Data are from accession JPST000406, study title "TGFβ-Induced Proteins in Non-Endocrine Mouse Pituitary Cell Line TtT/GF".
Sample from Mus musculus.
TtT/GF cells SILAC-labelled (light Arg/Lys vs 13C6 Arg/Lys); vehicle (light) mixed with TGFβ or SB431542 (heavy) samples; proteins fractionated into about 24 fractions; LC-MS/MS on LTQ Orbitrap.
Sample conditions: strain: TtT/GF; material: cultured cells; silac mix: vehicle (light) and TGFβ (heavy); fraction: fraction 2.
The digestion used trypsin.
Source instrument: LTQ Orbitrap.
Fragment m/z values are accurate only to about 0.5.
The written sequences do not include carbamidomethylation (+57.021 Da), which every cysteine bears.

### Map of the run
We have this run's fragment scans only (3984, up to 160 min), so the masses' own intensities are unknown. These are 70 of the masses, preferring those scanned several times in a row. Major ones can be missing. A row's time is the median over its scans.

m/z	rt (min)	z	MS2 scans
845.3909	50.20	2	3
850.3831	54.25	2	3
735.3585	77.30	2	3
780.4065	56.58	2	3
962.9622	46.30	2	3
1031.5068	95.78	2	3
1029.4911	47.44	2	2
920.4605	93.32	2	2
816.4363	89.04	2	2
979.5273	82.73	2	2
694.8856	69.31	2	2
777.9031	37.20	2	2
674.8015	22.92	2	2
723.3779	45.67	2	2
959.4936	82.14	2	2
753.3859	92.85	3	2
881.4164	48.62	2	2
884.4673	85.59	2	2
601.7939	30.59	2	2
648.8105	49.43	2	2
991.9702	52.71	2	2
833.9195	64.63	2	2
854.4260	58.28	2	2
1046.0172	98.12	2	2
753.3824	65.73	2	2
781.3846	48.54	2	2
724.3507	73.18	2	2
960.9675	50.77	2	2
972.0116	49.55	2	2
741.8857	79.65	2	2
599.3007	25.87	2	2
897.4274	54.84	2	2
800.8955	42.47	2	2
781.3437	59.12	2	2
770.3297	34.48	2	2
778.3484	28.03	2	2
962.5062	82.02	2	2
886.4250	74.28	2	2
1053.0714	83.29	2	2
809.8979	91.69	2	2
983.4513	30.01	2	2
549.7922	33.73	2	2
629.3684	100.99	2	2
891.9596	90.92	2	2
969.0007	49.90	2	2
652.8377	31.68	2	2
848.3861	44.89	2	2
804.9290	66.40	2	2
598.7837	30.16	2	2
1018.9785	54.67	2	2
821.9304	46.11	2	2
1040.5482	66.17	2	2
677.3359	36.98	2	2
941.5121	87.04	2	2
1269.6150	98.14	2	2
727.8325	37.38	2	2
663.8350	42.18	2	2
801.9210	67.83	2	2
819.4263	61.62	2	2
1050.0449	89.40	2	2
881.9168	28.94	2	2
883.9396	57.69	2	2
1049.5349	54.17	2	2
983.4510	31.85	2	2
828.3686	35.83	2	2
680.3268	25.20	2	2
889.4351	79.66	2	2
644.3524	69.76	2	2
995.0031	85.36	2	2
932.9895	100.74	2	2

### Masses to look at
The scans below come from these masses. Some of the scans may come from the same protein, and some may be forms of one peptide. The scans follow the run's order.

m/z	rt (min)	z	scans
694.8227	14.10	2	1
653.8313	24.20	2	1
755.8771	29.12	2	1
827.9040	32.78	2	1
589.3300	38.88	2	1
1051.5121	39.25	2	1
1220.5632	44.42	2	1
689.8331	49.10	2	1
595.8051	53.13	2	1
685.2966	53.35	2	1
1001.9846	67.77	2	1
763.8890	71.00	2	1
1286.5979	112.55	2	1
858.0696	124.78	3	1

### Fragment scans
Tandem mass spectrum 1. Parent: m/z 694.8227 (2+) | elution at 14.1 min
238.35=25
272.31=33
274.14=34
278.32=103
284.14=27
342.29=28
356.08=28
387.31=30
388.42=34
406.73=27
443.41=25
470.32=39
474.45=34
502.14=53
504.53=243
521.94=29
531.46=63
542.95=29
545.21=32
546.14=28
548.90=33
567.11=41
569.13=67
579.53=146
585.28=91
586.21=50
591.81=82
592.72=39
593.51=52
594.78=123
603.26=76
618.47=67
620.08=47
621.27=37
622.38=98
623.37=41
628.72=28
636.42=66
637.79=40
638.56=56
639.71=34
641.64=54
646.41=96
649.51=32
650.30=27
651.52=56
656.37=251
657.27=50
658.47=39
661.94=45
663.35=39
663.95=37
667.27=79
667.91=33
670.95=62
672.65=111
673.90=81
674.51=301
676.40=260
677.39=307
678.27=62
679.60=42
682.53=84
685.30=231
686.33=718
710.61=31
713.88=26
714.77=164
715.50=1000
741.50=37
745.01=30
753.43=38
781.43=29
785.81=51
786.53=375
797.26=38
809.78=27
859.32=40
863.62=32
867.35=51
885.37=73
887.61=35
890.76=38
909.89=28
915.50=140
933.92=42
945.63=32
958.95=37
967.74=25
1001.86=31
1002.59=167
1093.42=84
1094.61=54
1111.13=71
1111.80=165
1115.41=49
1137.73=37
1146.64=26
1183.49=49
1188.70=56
Peptide: AEGESEAPNPEPR(+6)
Reliability: high
Other candidates: n/a
Source protein: Serine/arginine-rich splicing factor 4 (Srsf4, Q8VE97)
Identified fragments: {"y2+ +PR(+6)": 278.32, "y4+ +PE": 504.53, "y5+ +N": 618.47, "y6+ +P": 715.50, "y7+ +A": 786.53, "y8+ +E": 915.50, "y9+ +S": 1002.59, "y11+ +GE": 1188.70, "y11++": 594.78, "b4+": 387.31, "b6+ +SE": 603.26, "b7+ +A": 674.51, "b9+ +PN": 885.37, "b11+ +PE": 1111.80, "b6-H2O+": 585.28, "b7-H2O+": 656.37, "b8-H2O+": 753.43, "b11-H2O+": 1093.42, "a7+": 646.41, "b7-H2O+ iso1": 657.27}

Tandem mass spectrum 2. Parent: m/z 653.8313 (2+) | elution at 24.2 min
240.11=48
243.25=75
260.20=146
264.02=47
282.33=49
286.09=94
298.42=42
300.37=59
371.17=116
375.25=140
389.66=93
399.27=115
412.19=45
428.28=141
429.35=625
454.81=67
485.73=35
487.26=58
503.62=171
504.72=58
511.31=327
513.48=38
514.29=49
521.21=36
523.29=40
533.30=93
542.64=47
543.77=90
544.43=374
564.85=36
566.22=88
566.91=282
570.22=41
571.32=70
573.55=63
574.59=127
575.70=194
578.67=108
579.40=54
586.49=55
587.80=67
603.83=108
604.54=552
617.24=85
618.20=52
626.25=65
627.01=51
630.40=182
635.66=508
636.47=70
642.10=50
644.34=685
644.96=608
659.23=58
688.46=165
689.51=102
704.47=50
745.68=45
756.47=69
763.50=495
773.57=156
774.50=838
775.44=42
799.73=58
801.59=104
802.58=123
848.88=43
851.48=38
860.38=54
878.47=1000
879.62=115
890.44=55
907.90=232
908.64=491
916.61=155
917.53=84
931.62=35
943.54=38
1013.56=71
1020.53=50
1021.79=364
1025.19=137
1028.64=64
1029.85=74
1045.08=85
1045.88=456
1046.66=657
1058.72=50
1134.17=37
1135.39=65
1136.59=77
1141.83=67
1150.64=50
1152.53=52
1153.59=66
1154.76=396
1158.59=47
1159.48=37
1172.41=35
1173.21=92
Peptide: VGELK(+6)DDDFEK(+6)
Reliability: high
Other candidates: n/a
Source protein: Dual specificity mitogen-activated protein kinase kinase 1 (Map2k1, P31938)
Identified fragments: {"y2+ +EK(+6)": 282.33, "y3+ +F": 429.35, "y4+ +D": 544.43, "y6+ +DD": 774.50, "y7+ +K(+6)": 908.64, "y8+ +L": 1021.79, "y8++": 511.31, "y9+ +E": 1150.64, "y10++ +G": 604.54, "b4+": 399.27, "b7+ +K(+6)DD": 763.50, "b8+ +D": 878.47, "b10+ +FE": 1154.76, "y6-H2O+": 756.47, "y9-H2O++": 566.91, "b10-H2O+": 1136.59, "parent-H2O++": 644.34, "y6+ iso1": 775.44, "b8+ iso1": 879.62}

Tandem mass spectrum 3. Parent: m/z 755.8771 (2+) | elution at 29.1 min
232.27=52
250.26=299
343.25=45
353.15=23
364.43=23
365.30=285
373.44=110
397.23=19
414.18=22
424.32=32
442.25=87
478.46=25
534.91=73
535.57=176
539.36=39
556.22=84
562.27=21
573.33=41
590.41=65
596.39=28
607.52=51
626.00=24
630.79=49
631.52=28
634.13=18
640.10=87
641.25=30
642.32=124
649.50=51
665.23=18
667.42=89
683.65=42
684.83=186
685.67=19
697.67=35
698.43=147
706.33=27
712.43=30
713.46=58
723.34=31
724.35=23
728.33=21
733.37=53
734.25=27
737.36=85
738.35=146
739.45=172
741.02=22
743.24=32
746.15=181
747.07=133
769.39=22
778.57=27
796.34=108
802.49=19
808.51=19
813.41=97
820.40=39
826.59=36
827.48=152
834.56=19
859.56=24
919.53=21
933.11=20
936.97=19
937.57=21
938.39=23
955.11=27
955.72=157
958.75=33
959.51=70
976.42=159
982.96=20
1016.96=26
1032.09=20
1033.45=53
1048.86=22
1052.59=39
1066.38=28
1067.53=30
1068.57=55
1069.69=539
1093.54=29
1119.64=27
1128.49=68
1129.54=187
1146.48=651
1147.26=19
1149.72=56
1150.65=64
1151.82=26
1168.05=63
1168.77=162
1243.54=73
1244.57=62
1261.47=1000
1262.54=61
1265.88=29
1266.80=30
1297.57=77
Peptide: AAAEVNQEYGLDPK(+6)
Reliability: high
Other candidates: n/a
Source protein: Fumarate hydratase, mitochondrial (Fh, P97807)
Identified fragments: {"y2+ +PK(+6)": 250.26, "y3+ +D": 365.30, "y6+ +YGL": 698.43, "y7+ +E": 827.48, "y8+ +Q": 955.72, "y9+ +N": 1069.69, "y10+ +V": 1168.77, "y11+ +E": 1297.57, "y12++ +A": 684.83, "b4+": 343.25, "b5+ +V": 442.25, "b6+ +N": 556.22, "b8+ +QE": 813.41, "b9+ +Y": 976.42, "b10+ +G": 1033.45, "b11+ +L": 1146.48, "b12+ +D": 1261.47, "y2-H2O+": 232.27, "y8-H2O+": 937.57, "y9-NH3+": 1052.59, "y10-H2O+": 1150.65, "b5-H2O+": 424.32, "b6-NH3+": 539.36, "b7-NH3+": 667.42, "b8-NH3+": 796.34, "b9-NH3+": 959.51, "b11-H2O+": 1128.49, "b11-NH3+": 1129.54, "b12-H2O+": 1243.54, "y5+ or y9++": 535.57, "y10-H2O+ iso1": 1151.82, "b12+ iso1": 1262.54}

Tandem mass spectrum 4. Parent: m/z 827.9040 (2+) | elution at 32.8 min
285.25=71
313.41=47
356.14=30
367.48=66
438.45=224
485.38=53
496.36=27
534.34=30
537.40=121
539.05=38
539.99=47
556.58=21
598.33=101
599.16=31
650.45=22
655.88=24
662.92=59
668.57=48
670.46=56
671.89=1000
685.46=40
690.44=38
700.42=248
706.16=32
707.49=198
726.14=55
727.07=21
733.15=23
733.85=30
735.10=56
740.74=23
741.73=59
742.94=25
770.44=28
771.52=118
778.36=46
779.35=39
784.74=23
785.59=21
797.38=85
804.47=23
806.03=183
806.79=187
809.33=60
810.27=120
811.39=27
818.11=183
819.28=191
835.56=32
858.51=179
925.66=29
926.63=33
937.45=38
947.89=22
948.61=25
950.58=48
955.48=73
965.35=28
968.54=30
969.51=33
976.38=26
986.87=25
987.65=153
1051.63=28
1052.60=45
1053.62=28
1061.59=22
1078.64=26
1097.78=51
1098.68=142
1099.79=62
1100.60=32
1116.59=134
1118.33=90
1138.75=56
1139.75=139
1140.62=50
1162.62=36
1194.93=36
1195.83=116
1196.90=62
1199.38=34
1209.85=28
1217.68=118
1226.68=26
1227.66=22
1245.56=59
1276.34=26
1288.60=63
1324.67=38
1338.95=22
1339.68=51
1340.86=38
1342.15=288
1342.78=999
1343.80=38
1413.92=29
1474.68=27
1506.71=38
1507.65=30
Peptide: LGAAPEEESAYVAGER(+6)
Reliability: high
Other candidates: n/a
Source protein: NSFL1 cofactor p47 (Nsfl1c, Q9CZ44)
Identified fragments: {"y4+": 438.45, "y5+ +V": 537.40, "y6+ +Y": 700.42, "y7+ +A": 771.52, "y8+ +S": 858.51, "y9+ +E": 987.65, "y10+ +E": 1116.59, "y11+ +E": 1245.56, "y12+ +P": 1342.78, "y12++": 671.89, "y13++ +A": 707.49, "b8+": 797.38, "b10+ +SA": 955.48, "b12+ +YV": 1217.68, "b13+ +A": 1288.60, "b15+ +GE": 1474.68, "y9-H2O+": 969.51, "y12-H2O+": 1324.67, "b7-H2O+": 650.45, "b10-H2O+": 937.45, "a4+": 285.25, "parent-H2O++": 819.28, "y12+ iso1": 1343.80}

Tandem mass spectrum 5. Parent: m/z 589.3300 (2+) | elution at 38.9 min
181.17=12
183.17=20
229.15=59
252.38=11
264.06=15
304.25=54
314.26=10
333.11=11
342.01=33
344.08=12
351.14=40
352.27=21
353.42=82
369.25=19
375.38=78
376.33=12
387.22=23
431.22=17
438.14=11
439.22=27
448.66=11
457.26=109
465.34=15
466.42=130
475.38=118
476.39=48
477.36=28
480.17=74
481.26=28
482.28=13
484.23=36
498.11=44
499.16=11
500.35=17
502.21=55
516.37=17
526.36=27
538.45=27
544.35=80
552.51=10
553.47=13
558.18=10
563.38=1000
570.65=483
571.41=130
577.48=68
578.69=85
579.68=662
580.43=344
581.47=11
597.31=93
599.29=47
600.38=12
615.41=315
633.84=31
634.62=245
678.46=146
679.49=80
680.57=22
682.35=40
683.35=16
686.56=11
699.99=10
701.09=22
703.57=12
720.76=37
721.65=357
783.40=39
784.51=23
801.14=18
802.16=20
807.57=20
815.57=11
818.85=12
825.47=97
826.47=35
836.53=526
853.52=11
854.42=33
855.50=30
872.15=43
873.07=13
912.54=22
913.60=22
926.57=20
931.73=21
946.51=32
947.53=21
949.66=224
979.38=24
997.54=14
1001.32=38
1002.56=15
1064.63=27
Peptide: LDIDSAPITAR(+6)
Reliability: high
Other candidates: n/a
Source protein: Pyruvate kinase PKM (Pkm, P52480)
Identified fragments: {"y3+ +TAR(+6)": 353.42, "y4+ +I": 466.42, "y5+ +P": 563.38, "y6+ +A": 634.62, "y7+ +S": 721.65, "y8+ +D": 836.53, "y9+ +I": 949.66, "y9++": 475.38, "y10+ +D": 1064.63, "b2+ +LD": 229.15, "b4+ +ID": 457.26, "b5+ +S": 544.35, "b6+ +A": 615.41, "b8+ +PI": 825.47, "y9-H2O+": 931.73, "b4-H2O+": 439.22, "b5-H2O+": 526.36, "b6-H2O+": 597.31, "b8-H2O+": 807.57, "parent-H2O++": 580.43, "b8+ iso1": 826.47}

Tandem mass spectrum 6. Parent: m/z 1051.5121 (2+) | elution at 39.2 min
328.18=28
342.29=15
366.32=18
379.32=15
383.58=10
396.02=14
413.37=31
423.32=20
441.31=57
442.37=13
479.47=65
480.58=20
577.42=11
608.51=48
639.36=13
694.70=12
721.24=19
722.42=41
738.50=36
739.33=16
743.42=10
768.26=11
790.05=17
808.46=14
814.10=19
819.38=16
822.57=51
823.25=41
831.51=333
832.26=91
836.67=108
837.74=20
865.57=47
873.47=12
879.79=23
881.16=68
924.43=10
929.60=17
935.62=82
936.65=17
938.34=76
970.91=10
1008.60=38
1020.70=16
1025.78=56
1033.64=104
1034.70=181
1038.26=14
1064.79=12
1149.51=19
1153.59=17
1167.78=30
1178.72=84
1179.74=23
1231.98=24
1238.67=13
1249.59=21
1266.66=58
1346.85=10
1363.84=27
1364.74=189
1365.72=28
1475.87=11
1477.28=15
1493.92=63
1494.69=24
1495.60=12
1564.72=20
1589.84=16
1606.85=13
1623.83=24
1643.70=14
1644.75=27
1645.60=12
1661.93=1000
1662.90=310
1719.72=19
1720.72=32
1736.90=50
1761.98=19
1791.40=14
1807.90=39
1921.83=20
Peptide: INNVPAEGENEVNNELANR(+6)
Reliability: high
Other candidates: n/a
Source protein: CYFIP-related Rac1 interactor B (Cyrib, Q921M7)
Identified fragments: {"y4+": 479.47, "y5+ +E": 608.51, "y6+ +N": 722.42, "y7+ +N": 836.67, "y8+ +V": 935.62, "y10+ +NE": 1178.72, "y12+ +GE": 1364.74, "y13+ +E": 1493.92, "y14+ +A": 1564.72, "y15+ +P": 1661.93, "y15++": 831.51, "y16++ +V": 881.16, "y17++ +N": 938.34, "b4+": 441.31, "b7+ +PAE": 738.50, "b11+": 1167.78, "b12+ +V": 1266.66, "b15+ +NNE": 1623.83, "b16+ +L": 1736.90, "b17+ +A": 1807.90, "b18+ +N": 1921.83, "y15-NH3+": 1644.75, "y15-H2O++": 822.57, "b12-NH3+": 1249.59, "b13-NH3+": 1363.84, "a4+": 413.37, "b4+ iso1": 442.37, "y4+ iso1": 480.58, "b7+ iso1": 739.33, "y7+ iso1": 837.74, "y8+ iso1": 936.65, "y10+ iso1": 1179.74, "y12+ iso1": 1365.72, "y15-NH3+ iso1": 1645.60, "y15+ iso1": 1662.90}

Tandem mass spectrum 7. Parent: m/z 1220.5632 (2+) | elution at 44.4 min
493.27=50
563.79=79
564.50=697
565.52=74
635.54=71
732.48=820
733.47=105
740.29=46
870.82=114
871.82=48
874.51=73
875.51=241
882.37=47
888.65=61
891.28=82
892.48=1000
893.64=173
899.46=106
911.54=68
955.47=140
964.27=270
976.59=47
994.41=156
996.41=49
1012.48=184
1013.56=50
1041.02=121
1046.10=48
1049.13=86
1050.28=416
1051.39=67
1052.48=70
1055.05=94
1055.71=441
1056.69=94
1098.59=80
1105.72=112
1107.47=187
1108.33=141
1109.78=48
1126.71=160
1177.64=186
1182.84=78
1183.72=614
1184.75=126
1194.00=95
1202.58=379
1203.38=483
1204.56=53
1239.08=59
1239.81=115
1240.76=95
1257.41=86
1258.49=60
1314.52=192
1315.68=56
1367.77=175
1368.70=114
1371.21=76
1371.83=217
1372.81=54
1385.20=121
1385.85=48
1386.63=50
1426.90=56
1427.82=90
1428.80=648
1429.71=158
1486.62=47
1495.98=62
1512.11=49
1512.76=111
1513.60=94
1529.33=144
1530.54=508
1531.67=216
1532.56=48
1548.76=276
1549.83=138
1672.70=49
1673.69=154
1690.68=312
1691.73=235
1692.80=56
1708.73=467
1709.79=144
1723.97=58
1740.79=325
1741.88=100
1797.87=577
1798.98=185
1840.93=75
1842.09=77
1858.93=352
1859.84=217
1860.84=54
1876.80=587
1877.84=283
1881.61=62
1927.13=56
Peptide: LLDGDEGPNTGGMGAYCPAPQVSK(+6)
Reliability: high
Other candidates: n/a
Source protein: Trifunctional purine biosynthetic protein adenosine-3 (Gart, Q64737)
Identified fragments: {"y5+": 564.50, "y6+ +A": 635.54, "y7+ +P": 732.48, "y8+ +C": 892.48, "y9+ +Y": 1055.71, "y11+ +GA": 1183.72, "y13+ +GM": 1371.83, "y14+ +G": 1428.80, "y17+ +PNT": 1740.79, "y18+ +G": 1797.87, "y18++": 899.46, "y19++ +E": 964.27, "y21++ +GD": 1050.28, "y22++ +D": 1107.47, "b9+": 911.54, "b10+ +T": 1012.48, "b13+ +GGM": 1257.41, "b15+ +GA": 1385.85, "b16+ +Y": 1548.76, "b17+ +C": 1708.73, "b19+ +PA": 1876.80, "y8-H2O+": 874.51, "y8-NH3+": 875.51, "y15-NH3+": 1512.76, "y17-NH3+": 1723.97, "b10-H2O+": 994.41, "b11-NH3+": 1052.48, "b15-H2O+": 1367.77, "b17-H2O+": 1690.68, "b19-H2O+": 1858.93, "y10+ or b12+": 1126.71, "b14+ or y12+": 1314.52, "y5+ iso1": 565.52, "y7+ iso1": 733.47, "y8+ iso1": 893.64, "b10+ iso1": 1013.56, "y9+ iso1": 1056.69, "y11+ iso1": 1184.75, "b13+ iso1": 1258.49, "y13+ iso1": 1372.81, "y14+ iso1": 1429.71, "y15-NH3+ iso1": 1513.60, "b16+ iso1": 1549.83, "b17+ iso1": 1709.79, "y17+ iso1": 1741.88, "y18+ iso1": 1798.98, "b19+ iso1": 1877.84}

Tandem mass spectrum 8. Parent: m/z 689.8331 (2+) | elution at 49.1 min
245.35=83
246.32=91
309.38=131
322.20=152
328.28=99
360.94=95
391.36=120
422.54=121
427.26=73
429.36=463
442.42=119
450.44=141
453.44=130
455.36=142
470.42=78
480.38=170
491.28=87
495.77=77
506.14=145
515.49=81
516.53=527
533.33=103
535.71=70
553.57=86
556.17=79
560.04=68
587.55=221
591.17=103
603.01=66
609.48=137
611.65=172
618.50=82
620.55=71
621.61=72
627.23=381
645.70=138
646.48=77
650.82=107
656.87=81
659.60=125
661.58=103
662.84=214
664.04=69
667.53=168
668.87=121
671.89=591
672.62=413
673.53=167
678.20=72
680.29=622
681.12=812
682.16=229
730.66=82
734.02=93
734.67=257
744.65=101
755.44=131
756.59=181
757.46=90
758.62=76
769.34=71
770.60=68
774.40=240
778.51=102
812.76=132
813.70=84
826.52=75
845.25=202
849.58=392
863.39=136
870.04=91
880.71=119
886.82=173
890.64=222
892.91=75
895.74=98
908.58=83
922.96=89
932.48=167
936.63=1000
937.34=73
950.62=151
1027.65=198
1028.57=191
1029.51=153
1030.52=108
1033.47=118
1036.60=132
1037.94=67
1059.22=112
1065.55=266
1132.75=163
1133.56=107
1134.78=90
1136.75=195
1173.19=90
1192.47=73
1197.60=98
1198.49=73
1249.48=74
Peptide: ELAESDFASTFR(+6)
Reliability: high
Other candidates: n/a
Source protein: COP9 signalosome complex subunit 7a (Cops7a, Q9CZ04)
Identified fragments: {"y2+ +FR(+6)": 328.28, "y3+ +T": 429.36, "y4+ +S": 516.53, "y5+ +A": 587.55, "y6+ +F": 734.67, "y7+ +D": 849.58, "y8+ +S": 936.63, "y9+ +E": 1065.55, "y10+ +A": 1136.75, "b8+": 863.39, "b9+ +S": 950.62, "y10-H2O++": 560.04, "b9-H2O+": 932.48, "parent-H2O++": 681.12}

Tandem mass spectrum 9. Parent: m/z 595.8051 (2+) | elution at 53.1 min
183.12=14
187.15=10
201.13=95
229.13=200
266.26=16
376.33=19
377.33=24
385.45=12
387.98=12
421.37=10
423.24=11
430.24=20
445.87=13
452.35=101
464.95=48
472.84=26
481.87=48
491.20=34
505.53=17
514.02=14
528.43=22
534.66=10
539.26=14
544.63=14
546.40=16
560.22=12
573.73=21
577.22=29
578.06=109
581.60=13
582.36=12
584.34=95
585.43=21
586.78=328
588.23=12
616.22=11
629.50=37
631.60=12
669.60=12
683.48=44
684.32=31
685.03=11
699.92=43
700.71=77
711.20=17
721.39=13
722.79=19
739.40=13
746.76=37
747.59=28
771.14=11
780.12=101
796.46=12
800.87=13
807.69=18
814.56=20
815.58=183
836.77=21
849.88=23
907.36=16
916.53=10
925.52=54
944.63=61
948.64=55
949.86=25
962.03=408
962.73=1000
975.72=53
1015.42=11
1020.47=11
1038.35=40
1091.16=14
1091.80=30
Peptide: VEFDTFGELK(+6)
Reliability: high
Other candidates: n/a
Source protein: Fumarate hydratase, mitochondrial (Fh, P97807)
Identified fragments: {"y4+": 452.35, "y7+ +DTF": 815.58, "y8+ +F": 962.73, "y8++": 481.87, "b2+ +VE": 229.13, "b4+ +FD": 491.20, "b8+": 925.52, "b9+ +L": 1038.35, "y3-H2O+": 377.33, "y6-NH3+": 683.48, "y8-H2O+": 944.63, "a2+": 201.13, "parent-H2O++": 586.78}

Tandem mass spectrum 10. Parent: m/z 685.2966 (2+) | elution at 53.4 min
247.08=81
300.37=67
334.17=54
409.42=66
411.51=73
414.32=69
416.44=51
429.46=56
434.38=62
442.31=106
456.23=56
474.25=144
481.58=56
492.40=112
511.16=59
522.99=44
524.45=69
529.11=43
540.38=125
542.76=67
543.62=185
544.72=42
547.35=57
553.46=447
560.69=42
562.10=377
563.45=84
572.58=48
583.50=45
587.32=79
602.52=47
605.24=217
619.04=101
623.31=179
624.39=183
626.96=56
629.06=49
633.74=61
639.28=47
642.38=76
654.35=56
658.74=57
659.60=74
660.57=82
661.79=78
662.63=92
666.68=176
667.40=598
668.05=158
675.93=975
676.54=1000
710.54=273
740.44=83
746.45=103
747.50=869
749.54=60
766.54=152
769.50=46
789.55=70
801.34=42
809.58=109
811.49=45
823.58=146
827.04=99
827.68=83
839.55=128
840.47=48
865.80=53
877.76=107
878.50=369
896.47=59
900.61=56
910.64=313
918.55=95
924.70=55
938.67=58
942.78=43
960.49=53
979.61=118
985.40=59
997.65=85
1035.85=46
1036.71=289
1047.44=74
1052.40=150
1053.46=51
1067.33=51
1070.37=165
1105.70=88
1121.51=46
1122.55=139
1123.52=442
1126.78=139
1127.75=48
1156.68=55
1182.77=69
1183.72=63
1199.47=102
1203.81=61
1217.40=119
Peptide: DMSGTMGFNEFK(+6)
Reliability: high
Other candidates: n/a
Source protein: Sorcin (Sri, Q6P069)
Identified fragments: {"y2+ +FK(+6)": 300.37, "y3+ +E": 429.46, "y6+ +GFN": 747.50, "y7+ +M": 878.50, "y8+ +T": 979.61, "y9+ +G": 1036.71, "y10+ +S": 1123.52, "y10++": 562.10, "b2+ +DM": 247.08, "b3+ +S": 334.17, "b5+ +GT": 492.40, "b6+ +M": 623.31, "b10+": 1070.37, "b11+ +F": 1217.40, "y10-H2O++": 553.46, "b5-H2O+": 474.25, "b6-H2O+": 605.24, "b10-H2O+": 1052.40, "b11-H2O+": 1199.47, "parent-H2O++": 676.54}

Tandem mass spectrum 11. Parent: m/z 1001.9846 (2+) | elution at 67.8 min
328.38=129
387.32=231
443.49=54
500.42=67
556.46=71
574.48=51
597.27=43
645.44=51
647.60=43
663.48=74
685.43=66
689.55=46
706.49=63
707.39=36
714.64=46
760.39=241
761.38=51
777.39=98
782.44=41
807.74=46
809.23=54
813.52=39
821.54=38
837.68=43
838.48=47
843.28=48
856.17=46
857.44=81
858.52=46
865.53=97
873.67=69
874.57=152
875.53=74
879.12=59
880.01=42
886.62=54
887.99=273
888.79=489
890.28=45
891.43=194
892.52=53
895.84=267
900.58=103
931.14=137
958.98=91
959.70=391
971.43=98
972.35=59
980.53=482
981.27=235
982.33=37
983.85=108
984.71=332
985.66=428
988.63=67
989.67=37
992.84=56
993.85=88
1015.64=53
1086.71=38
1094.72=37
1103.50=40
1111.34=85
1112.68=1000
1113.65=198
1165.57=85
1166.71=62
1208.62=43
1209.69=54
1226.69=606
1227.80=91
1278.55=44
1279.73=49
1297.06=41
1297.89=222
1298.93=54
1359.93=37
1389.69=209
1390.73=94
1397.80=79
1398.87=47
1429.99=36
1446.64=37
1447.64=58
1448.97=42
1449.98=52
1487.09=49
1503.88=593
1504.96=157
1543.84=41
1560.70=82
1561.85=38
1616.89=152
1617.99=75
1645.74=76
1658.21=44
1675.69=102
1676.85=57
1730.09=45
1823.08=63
Peptide: CLLINYNPDSQELDFR(+6)
Reliability: high
Other candidates: n/a
Source protein: Suppressor of SWI4 1 homolog (Ppan, Q91YU8)
Identified fragments: {"y2+ +FR(+6)": 328.38, "y3+ +D": 443.49, "y4+ +L": 556.46, "y5+ +E": 685.43, "y6+ +Q": 813.52, "y7+ +S": 900.58, "y8+ +D": 1015.64, "y9+ +P": 1112.68, "y10+ +N": 1226.69, "y11+ +Y": 1389.69, "y12+ +N": 1503.88, "y13+ +I": 1616.89, "y14+ +L": 1730.09, "y14++": 865.53, "b3+ +CLL": 387.32, "b4+ +I": 500.42, "b6+ +NY": 777.39, "b7+ +N": 891.43, "b8+ +P": 988.63, "b9+ +D": 1103.50, "b12+ +SQE": 1447.64, "b13+ +L": 1560.70, "b15+ +DF": 1823.08, "y9-H2O+": 1094.72, "y10-H2O+": 1208.62, "y10-NH3+": 1209.69, "b6-NH3+": 760.39, "b7-H2O+": 873.67, "b7-NH3+": 874.57, "b13-NH3+": 1543.84, "parent-NH3++": 993.85, "b6-NH3+ iso1": 761.38, "b7-NH3+ iso1": 875.53, "b7+ iso1": 892.52, "b8+ iso1": 989.67, "y9+ iso1": 1113.65, "y10+ iso1": 1227.80, "y11+ iso1": 1390.73, "y12+ iso1": 1504.96, "b13+ iso1": 1561.85, "y13+ iso1": 1617.99}

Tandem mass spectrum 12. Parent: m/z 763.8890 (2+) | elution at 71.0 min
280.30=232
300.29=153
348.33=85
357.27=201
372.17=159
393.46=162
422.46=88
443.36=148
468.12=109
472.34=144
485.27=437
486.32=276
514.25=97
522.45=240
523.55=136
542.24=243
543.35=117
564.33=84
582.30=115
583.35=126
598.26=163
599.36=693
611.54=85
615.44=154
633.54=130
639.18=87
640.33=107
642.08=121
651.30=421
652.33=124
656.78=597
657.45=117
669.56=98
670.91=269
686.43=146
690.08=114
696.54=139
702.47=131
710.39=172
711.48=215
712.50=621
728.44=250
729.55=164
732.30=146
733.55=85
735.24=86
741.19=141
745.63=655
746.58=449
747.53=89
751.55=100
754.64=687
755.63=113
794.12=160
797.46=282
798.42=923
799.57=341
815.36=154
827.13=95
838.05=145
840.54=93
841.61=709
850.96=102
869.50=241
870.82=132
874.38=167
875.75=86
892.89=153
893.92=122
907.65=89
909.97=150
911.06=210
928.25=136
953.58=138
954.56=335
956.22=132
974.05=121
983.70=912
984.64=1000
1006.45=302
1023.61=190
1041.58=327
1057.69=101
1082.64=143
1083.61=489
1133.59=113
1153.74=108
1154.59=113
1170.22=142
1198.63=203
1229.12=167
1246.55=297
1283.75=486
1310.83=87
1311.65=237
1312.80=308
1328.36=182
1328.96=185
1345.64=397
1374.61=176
Peptide: TLNDELEIIEGM(ox)K(+6)
Reliability: high
Other candidates: n/a
Source protein: 60 kDa heat shock protein, mitochondrial (Hspd1, P63038)
Identified fragments: {"y2+ +M(ox)K(+6)": 300.29, "y3+ +G": 357.27, "y4+ +E": 486.32, "y5+ +I": 599.36, "y6+ +I": 712.50, "y7+ +E": 841.61, "y8+ +L": 954.56, "y9+ +E": 1083.61, "y10+ +D": 1198.63, "y11+ +N": 1312.80, "y11++": 656.78, "b6+": 686.43, "b7+ +E": 815.36, "b9+ +II": 1041.58, "b12+ +EGM(ox)": 1374.61, "b7-H2O+": 797.46, "b7-NH3+": 798.42, "b9-H2O+": 1023.61, "parent-H2O++": 754.64, "b7-NH3+ iso1": 799.57}

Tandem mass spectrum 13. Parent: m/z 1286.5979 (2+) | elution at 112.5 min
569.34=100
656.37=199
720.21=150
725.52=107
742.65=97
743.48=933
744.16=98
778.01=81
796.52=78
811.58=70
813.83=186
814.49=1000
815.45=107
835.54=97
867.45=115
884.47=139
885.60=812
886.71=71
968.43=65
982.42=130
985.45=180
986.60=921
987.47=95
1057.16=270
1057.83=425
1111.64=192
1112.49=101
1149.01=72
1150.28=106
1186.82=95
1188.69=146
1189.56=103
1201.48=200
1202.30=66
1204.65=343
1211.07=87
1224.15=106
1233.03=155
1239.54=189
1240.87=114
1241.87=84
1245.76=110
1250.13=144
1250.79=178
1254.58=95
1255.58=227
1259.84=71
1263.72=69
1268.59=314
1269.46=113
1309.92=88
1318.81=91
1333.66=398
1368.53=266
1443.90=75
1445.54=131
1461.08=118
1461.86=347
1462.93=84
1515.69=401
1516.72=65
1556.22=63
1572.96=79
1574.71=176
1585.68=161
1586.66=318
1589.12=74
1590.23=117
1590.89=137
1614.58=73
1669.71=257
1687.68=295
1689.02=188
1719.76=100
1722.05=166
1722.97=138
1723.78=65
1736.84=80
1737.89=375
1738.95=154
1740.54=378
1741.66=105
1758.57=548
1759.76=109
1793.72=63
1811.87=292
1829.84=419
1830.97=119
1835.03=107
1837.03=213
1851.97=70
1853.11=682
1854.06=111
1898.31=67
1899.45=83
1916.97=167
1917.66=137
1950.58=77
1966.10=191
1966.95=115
Peptide: LCYVALDFEQEM(ox)ATAASSSSLEK(+6)
Reliability: high
Other candidates: n/a
Source protein: Actin, cytoplasmic 2 (Actg1, P63260) (or a close relative)
Identified fragments: {"y5+": 569.34, "y6+ +S": 656.37, "y7+ +S": 743.48, "y8+ +A": 814.49, "y9+ +A": 885.60, "y10+ +T": 986.60, "y11+ +A": 1057.83, "y12+ +M(ox)": 1204.65, "y13+ +E": 1333.66, "y14+ +Q": 1461.86, "y15+ +E": 1590.89, "y16+ +F": 1737.89, "y17+ +D": 1853.11, "y18+ +L": 1966.10, "y21++ +YVA": 1150.28, "b6+": 720.21, "b7+ +D": 835.54, "b8+ +F": 982.42, "b9+ +E": 1111.64, "b10+ +Q": 1239.54, "b11+ +E": 1368.53, "b12+ +M(ox)": 1515.69, "b13+ +A": 1586.66, "b14+ +T": 1687.68, "b16+ +AA": 1829.84, "b17+ +S": 1916.97, "y7-H2O+": 725.52, "y8-H2O+": 796.52, "y9-H2O+": 867.45, "y10-H2O+": 968.43, "y14-H2O+": 1443.90, "y15-H2O+": 1572.96, "y16-H2O+": 1719.76, "b14-H2O+": 1669.71, "b16-H2O+": 1811.87, "y8+ iso1": 815.45, "y9+ iso1": 886.71, "y10+ iso1": 987.47, "b9+ iso1": 1112.49, "y14+ iso1": 1462.93, "b12+ iso1": 1516.72, "y16+ iso1": 1738.95, "b16+ iso1": 1830.97, "y17+ iso1": 1854.06, "y18+ iso1": 1966.95}

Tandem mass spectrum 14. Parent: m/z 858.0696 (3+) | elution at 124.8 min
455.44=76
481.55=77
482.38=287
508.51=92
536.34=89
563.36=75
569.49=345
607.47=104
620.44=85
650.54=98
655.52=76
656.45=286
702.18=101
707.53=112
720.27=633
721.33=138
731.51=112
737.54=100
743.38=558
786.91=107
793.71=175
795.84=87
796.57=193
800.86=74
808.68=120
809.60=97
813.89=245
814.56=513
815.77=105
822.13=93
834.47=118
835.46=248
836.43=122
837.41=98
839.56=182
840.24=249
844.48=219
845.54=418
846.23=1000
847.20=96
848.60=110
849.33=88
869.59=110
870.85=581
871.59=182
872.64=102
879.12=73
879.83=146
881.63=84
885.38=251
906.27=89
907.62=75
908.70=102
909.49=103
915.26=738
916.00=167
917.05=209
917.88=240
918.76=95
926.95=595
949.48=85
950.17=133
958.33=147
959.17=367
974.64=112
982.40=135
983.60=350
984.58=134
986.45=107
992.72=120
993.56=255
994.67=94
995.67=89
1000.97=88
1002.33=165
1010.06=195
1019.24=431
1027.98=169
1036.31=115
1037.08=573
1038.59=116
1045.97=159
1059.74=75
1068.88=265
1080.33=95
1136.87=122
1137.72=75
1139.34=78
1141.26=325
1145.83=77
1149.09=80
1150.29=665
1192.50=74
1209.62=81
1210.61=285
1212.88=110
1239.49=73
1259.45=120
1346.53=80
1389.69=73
Same neutral mass as scan 13, at another charge, but 12 min later. Recurring here: scan 13's b10+, y5+, y6+, y7+, y8+, y9+, y10+ and y21++.
Peptide: LCYVALDFEQEM(ox)ATAASSSSLEK(+6)
Reliability: high
Other candidates: n/a
Source protein: Actin, cytoplasmic 2 (Actg1, P63260) (or a close relative)
Identified fragments: {"y4+": 482.38, "y5+ +S": 569.49, "y6+ +S": 656.45, "y7+ +S": 743.38, "y8+ +A": 814.56, "y9+ +A": 885.38, "y10+ +T": 986.45, "y14++": 731.51, "y15++ +E": 795.84, "y16++ +F": 869.59, "y17++ +D": 926.95, "y18++ +L": 983.60, "y19++ +A": 1019.24, "y20++ +V": 1068.88, "y21++ +Y": 1150.29, "b4+": 536.34, "b5+ +A": 607.47, "b6+ +L": 720.27, "b7+ +D": 835.46, "b8+ +F": 982.40, "b10+ +EQ": 1239.49, "b14++": 844.48, "b16++ +AA": 915.26, "b17++ +S": 959.17, "b19++ +SS": 1045.97, "b22++ +SLE": 1210.61, "y20-H2O++": 1059.74, "b19-H2O++": 1037.08, "b6+ iso1": 721.33, "b7+ iso1": 836.43}

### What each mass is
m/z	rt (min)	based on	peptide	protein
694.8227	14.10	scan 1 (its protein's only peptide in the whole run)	AEGESEAPNPEPR(+6)	Srsf4 (rests on one peptide)
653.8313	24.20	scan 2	VGELK(+6)DDDFEK(+6)	Map2k1
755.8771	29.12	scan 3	AAAEVNQEYGLDPK(+6)	Fh
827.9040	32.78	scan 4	LGAAPEEESAYVAGER(+6)	Nsfl1c
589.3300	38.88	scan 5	LDIDSAPITAR(+6)	Pkm
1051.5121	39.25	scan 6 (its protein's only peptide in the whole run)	INNVPAEGENEVNNELANR(+6)	Cyrib (rests on one peptide)
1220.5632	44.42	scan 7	LLDGDEGPNTGGMGAYCPAPQVSK(+6)	Gart
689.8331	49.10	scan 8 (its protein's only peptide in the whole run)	ELAESDFASTFR(+6)	Cops7a (rests on one peptide)
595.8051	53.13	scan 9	VEFDTFGELK(+6)	Fh
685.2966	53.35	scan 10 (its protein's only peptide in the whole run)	DMSGTMGFNEFK(+6)	Sri (rests on one peptide)
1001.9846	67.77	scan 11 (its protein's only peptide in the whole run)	CLLINYNPDSQELDFR(+6)	Ppan (rests on one peptide)
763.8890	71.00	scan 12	TLNDELEIIEGM(ox)K(+6)	Hspd1
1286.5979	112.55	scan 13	LCYVALDFEQEM(ox)ATAASSSSLEK(+6)	Actg1 (or a close relative)
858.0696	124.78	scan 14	LCYVALDFEQEM(ox)ATAASSSSLEK(+6)	Actg1 (or a close relative)

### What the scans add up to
- Scans 3 and 9: 2 peptides of Fumarate hydratase, mitochondrial (Fh, P97807). These scans cover residues 49-58 and 99-112 of its 507 residues.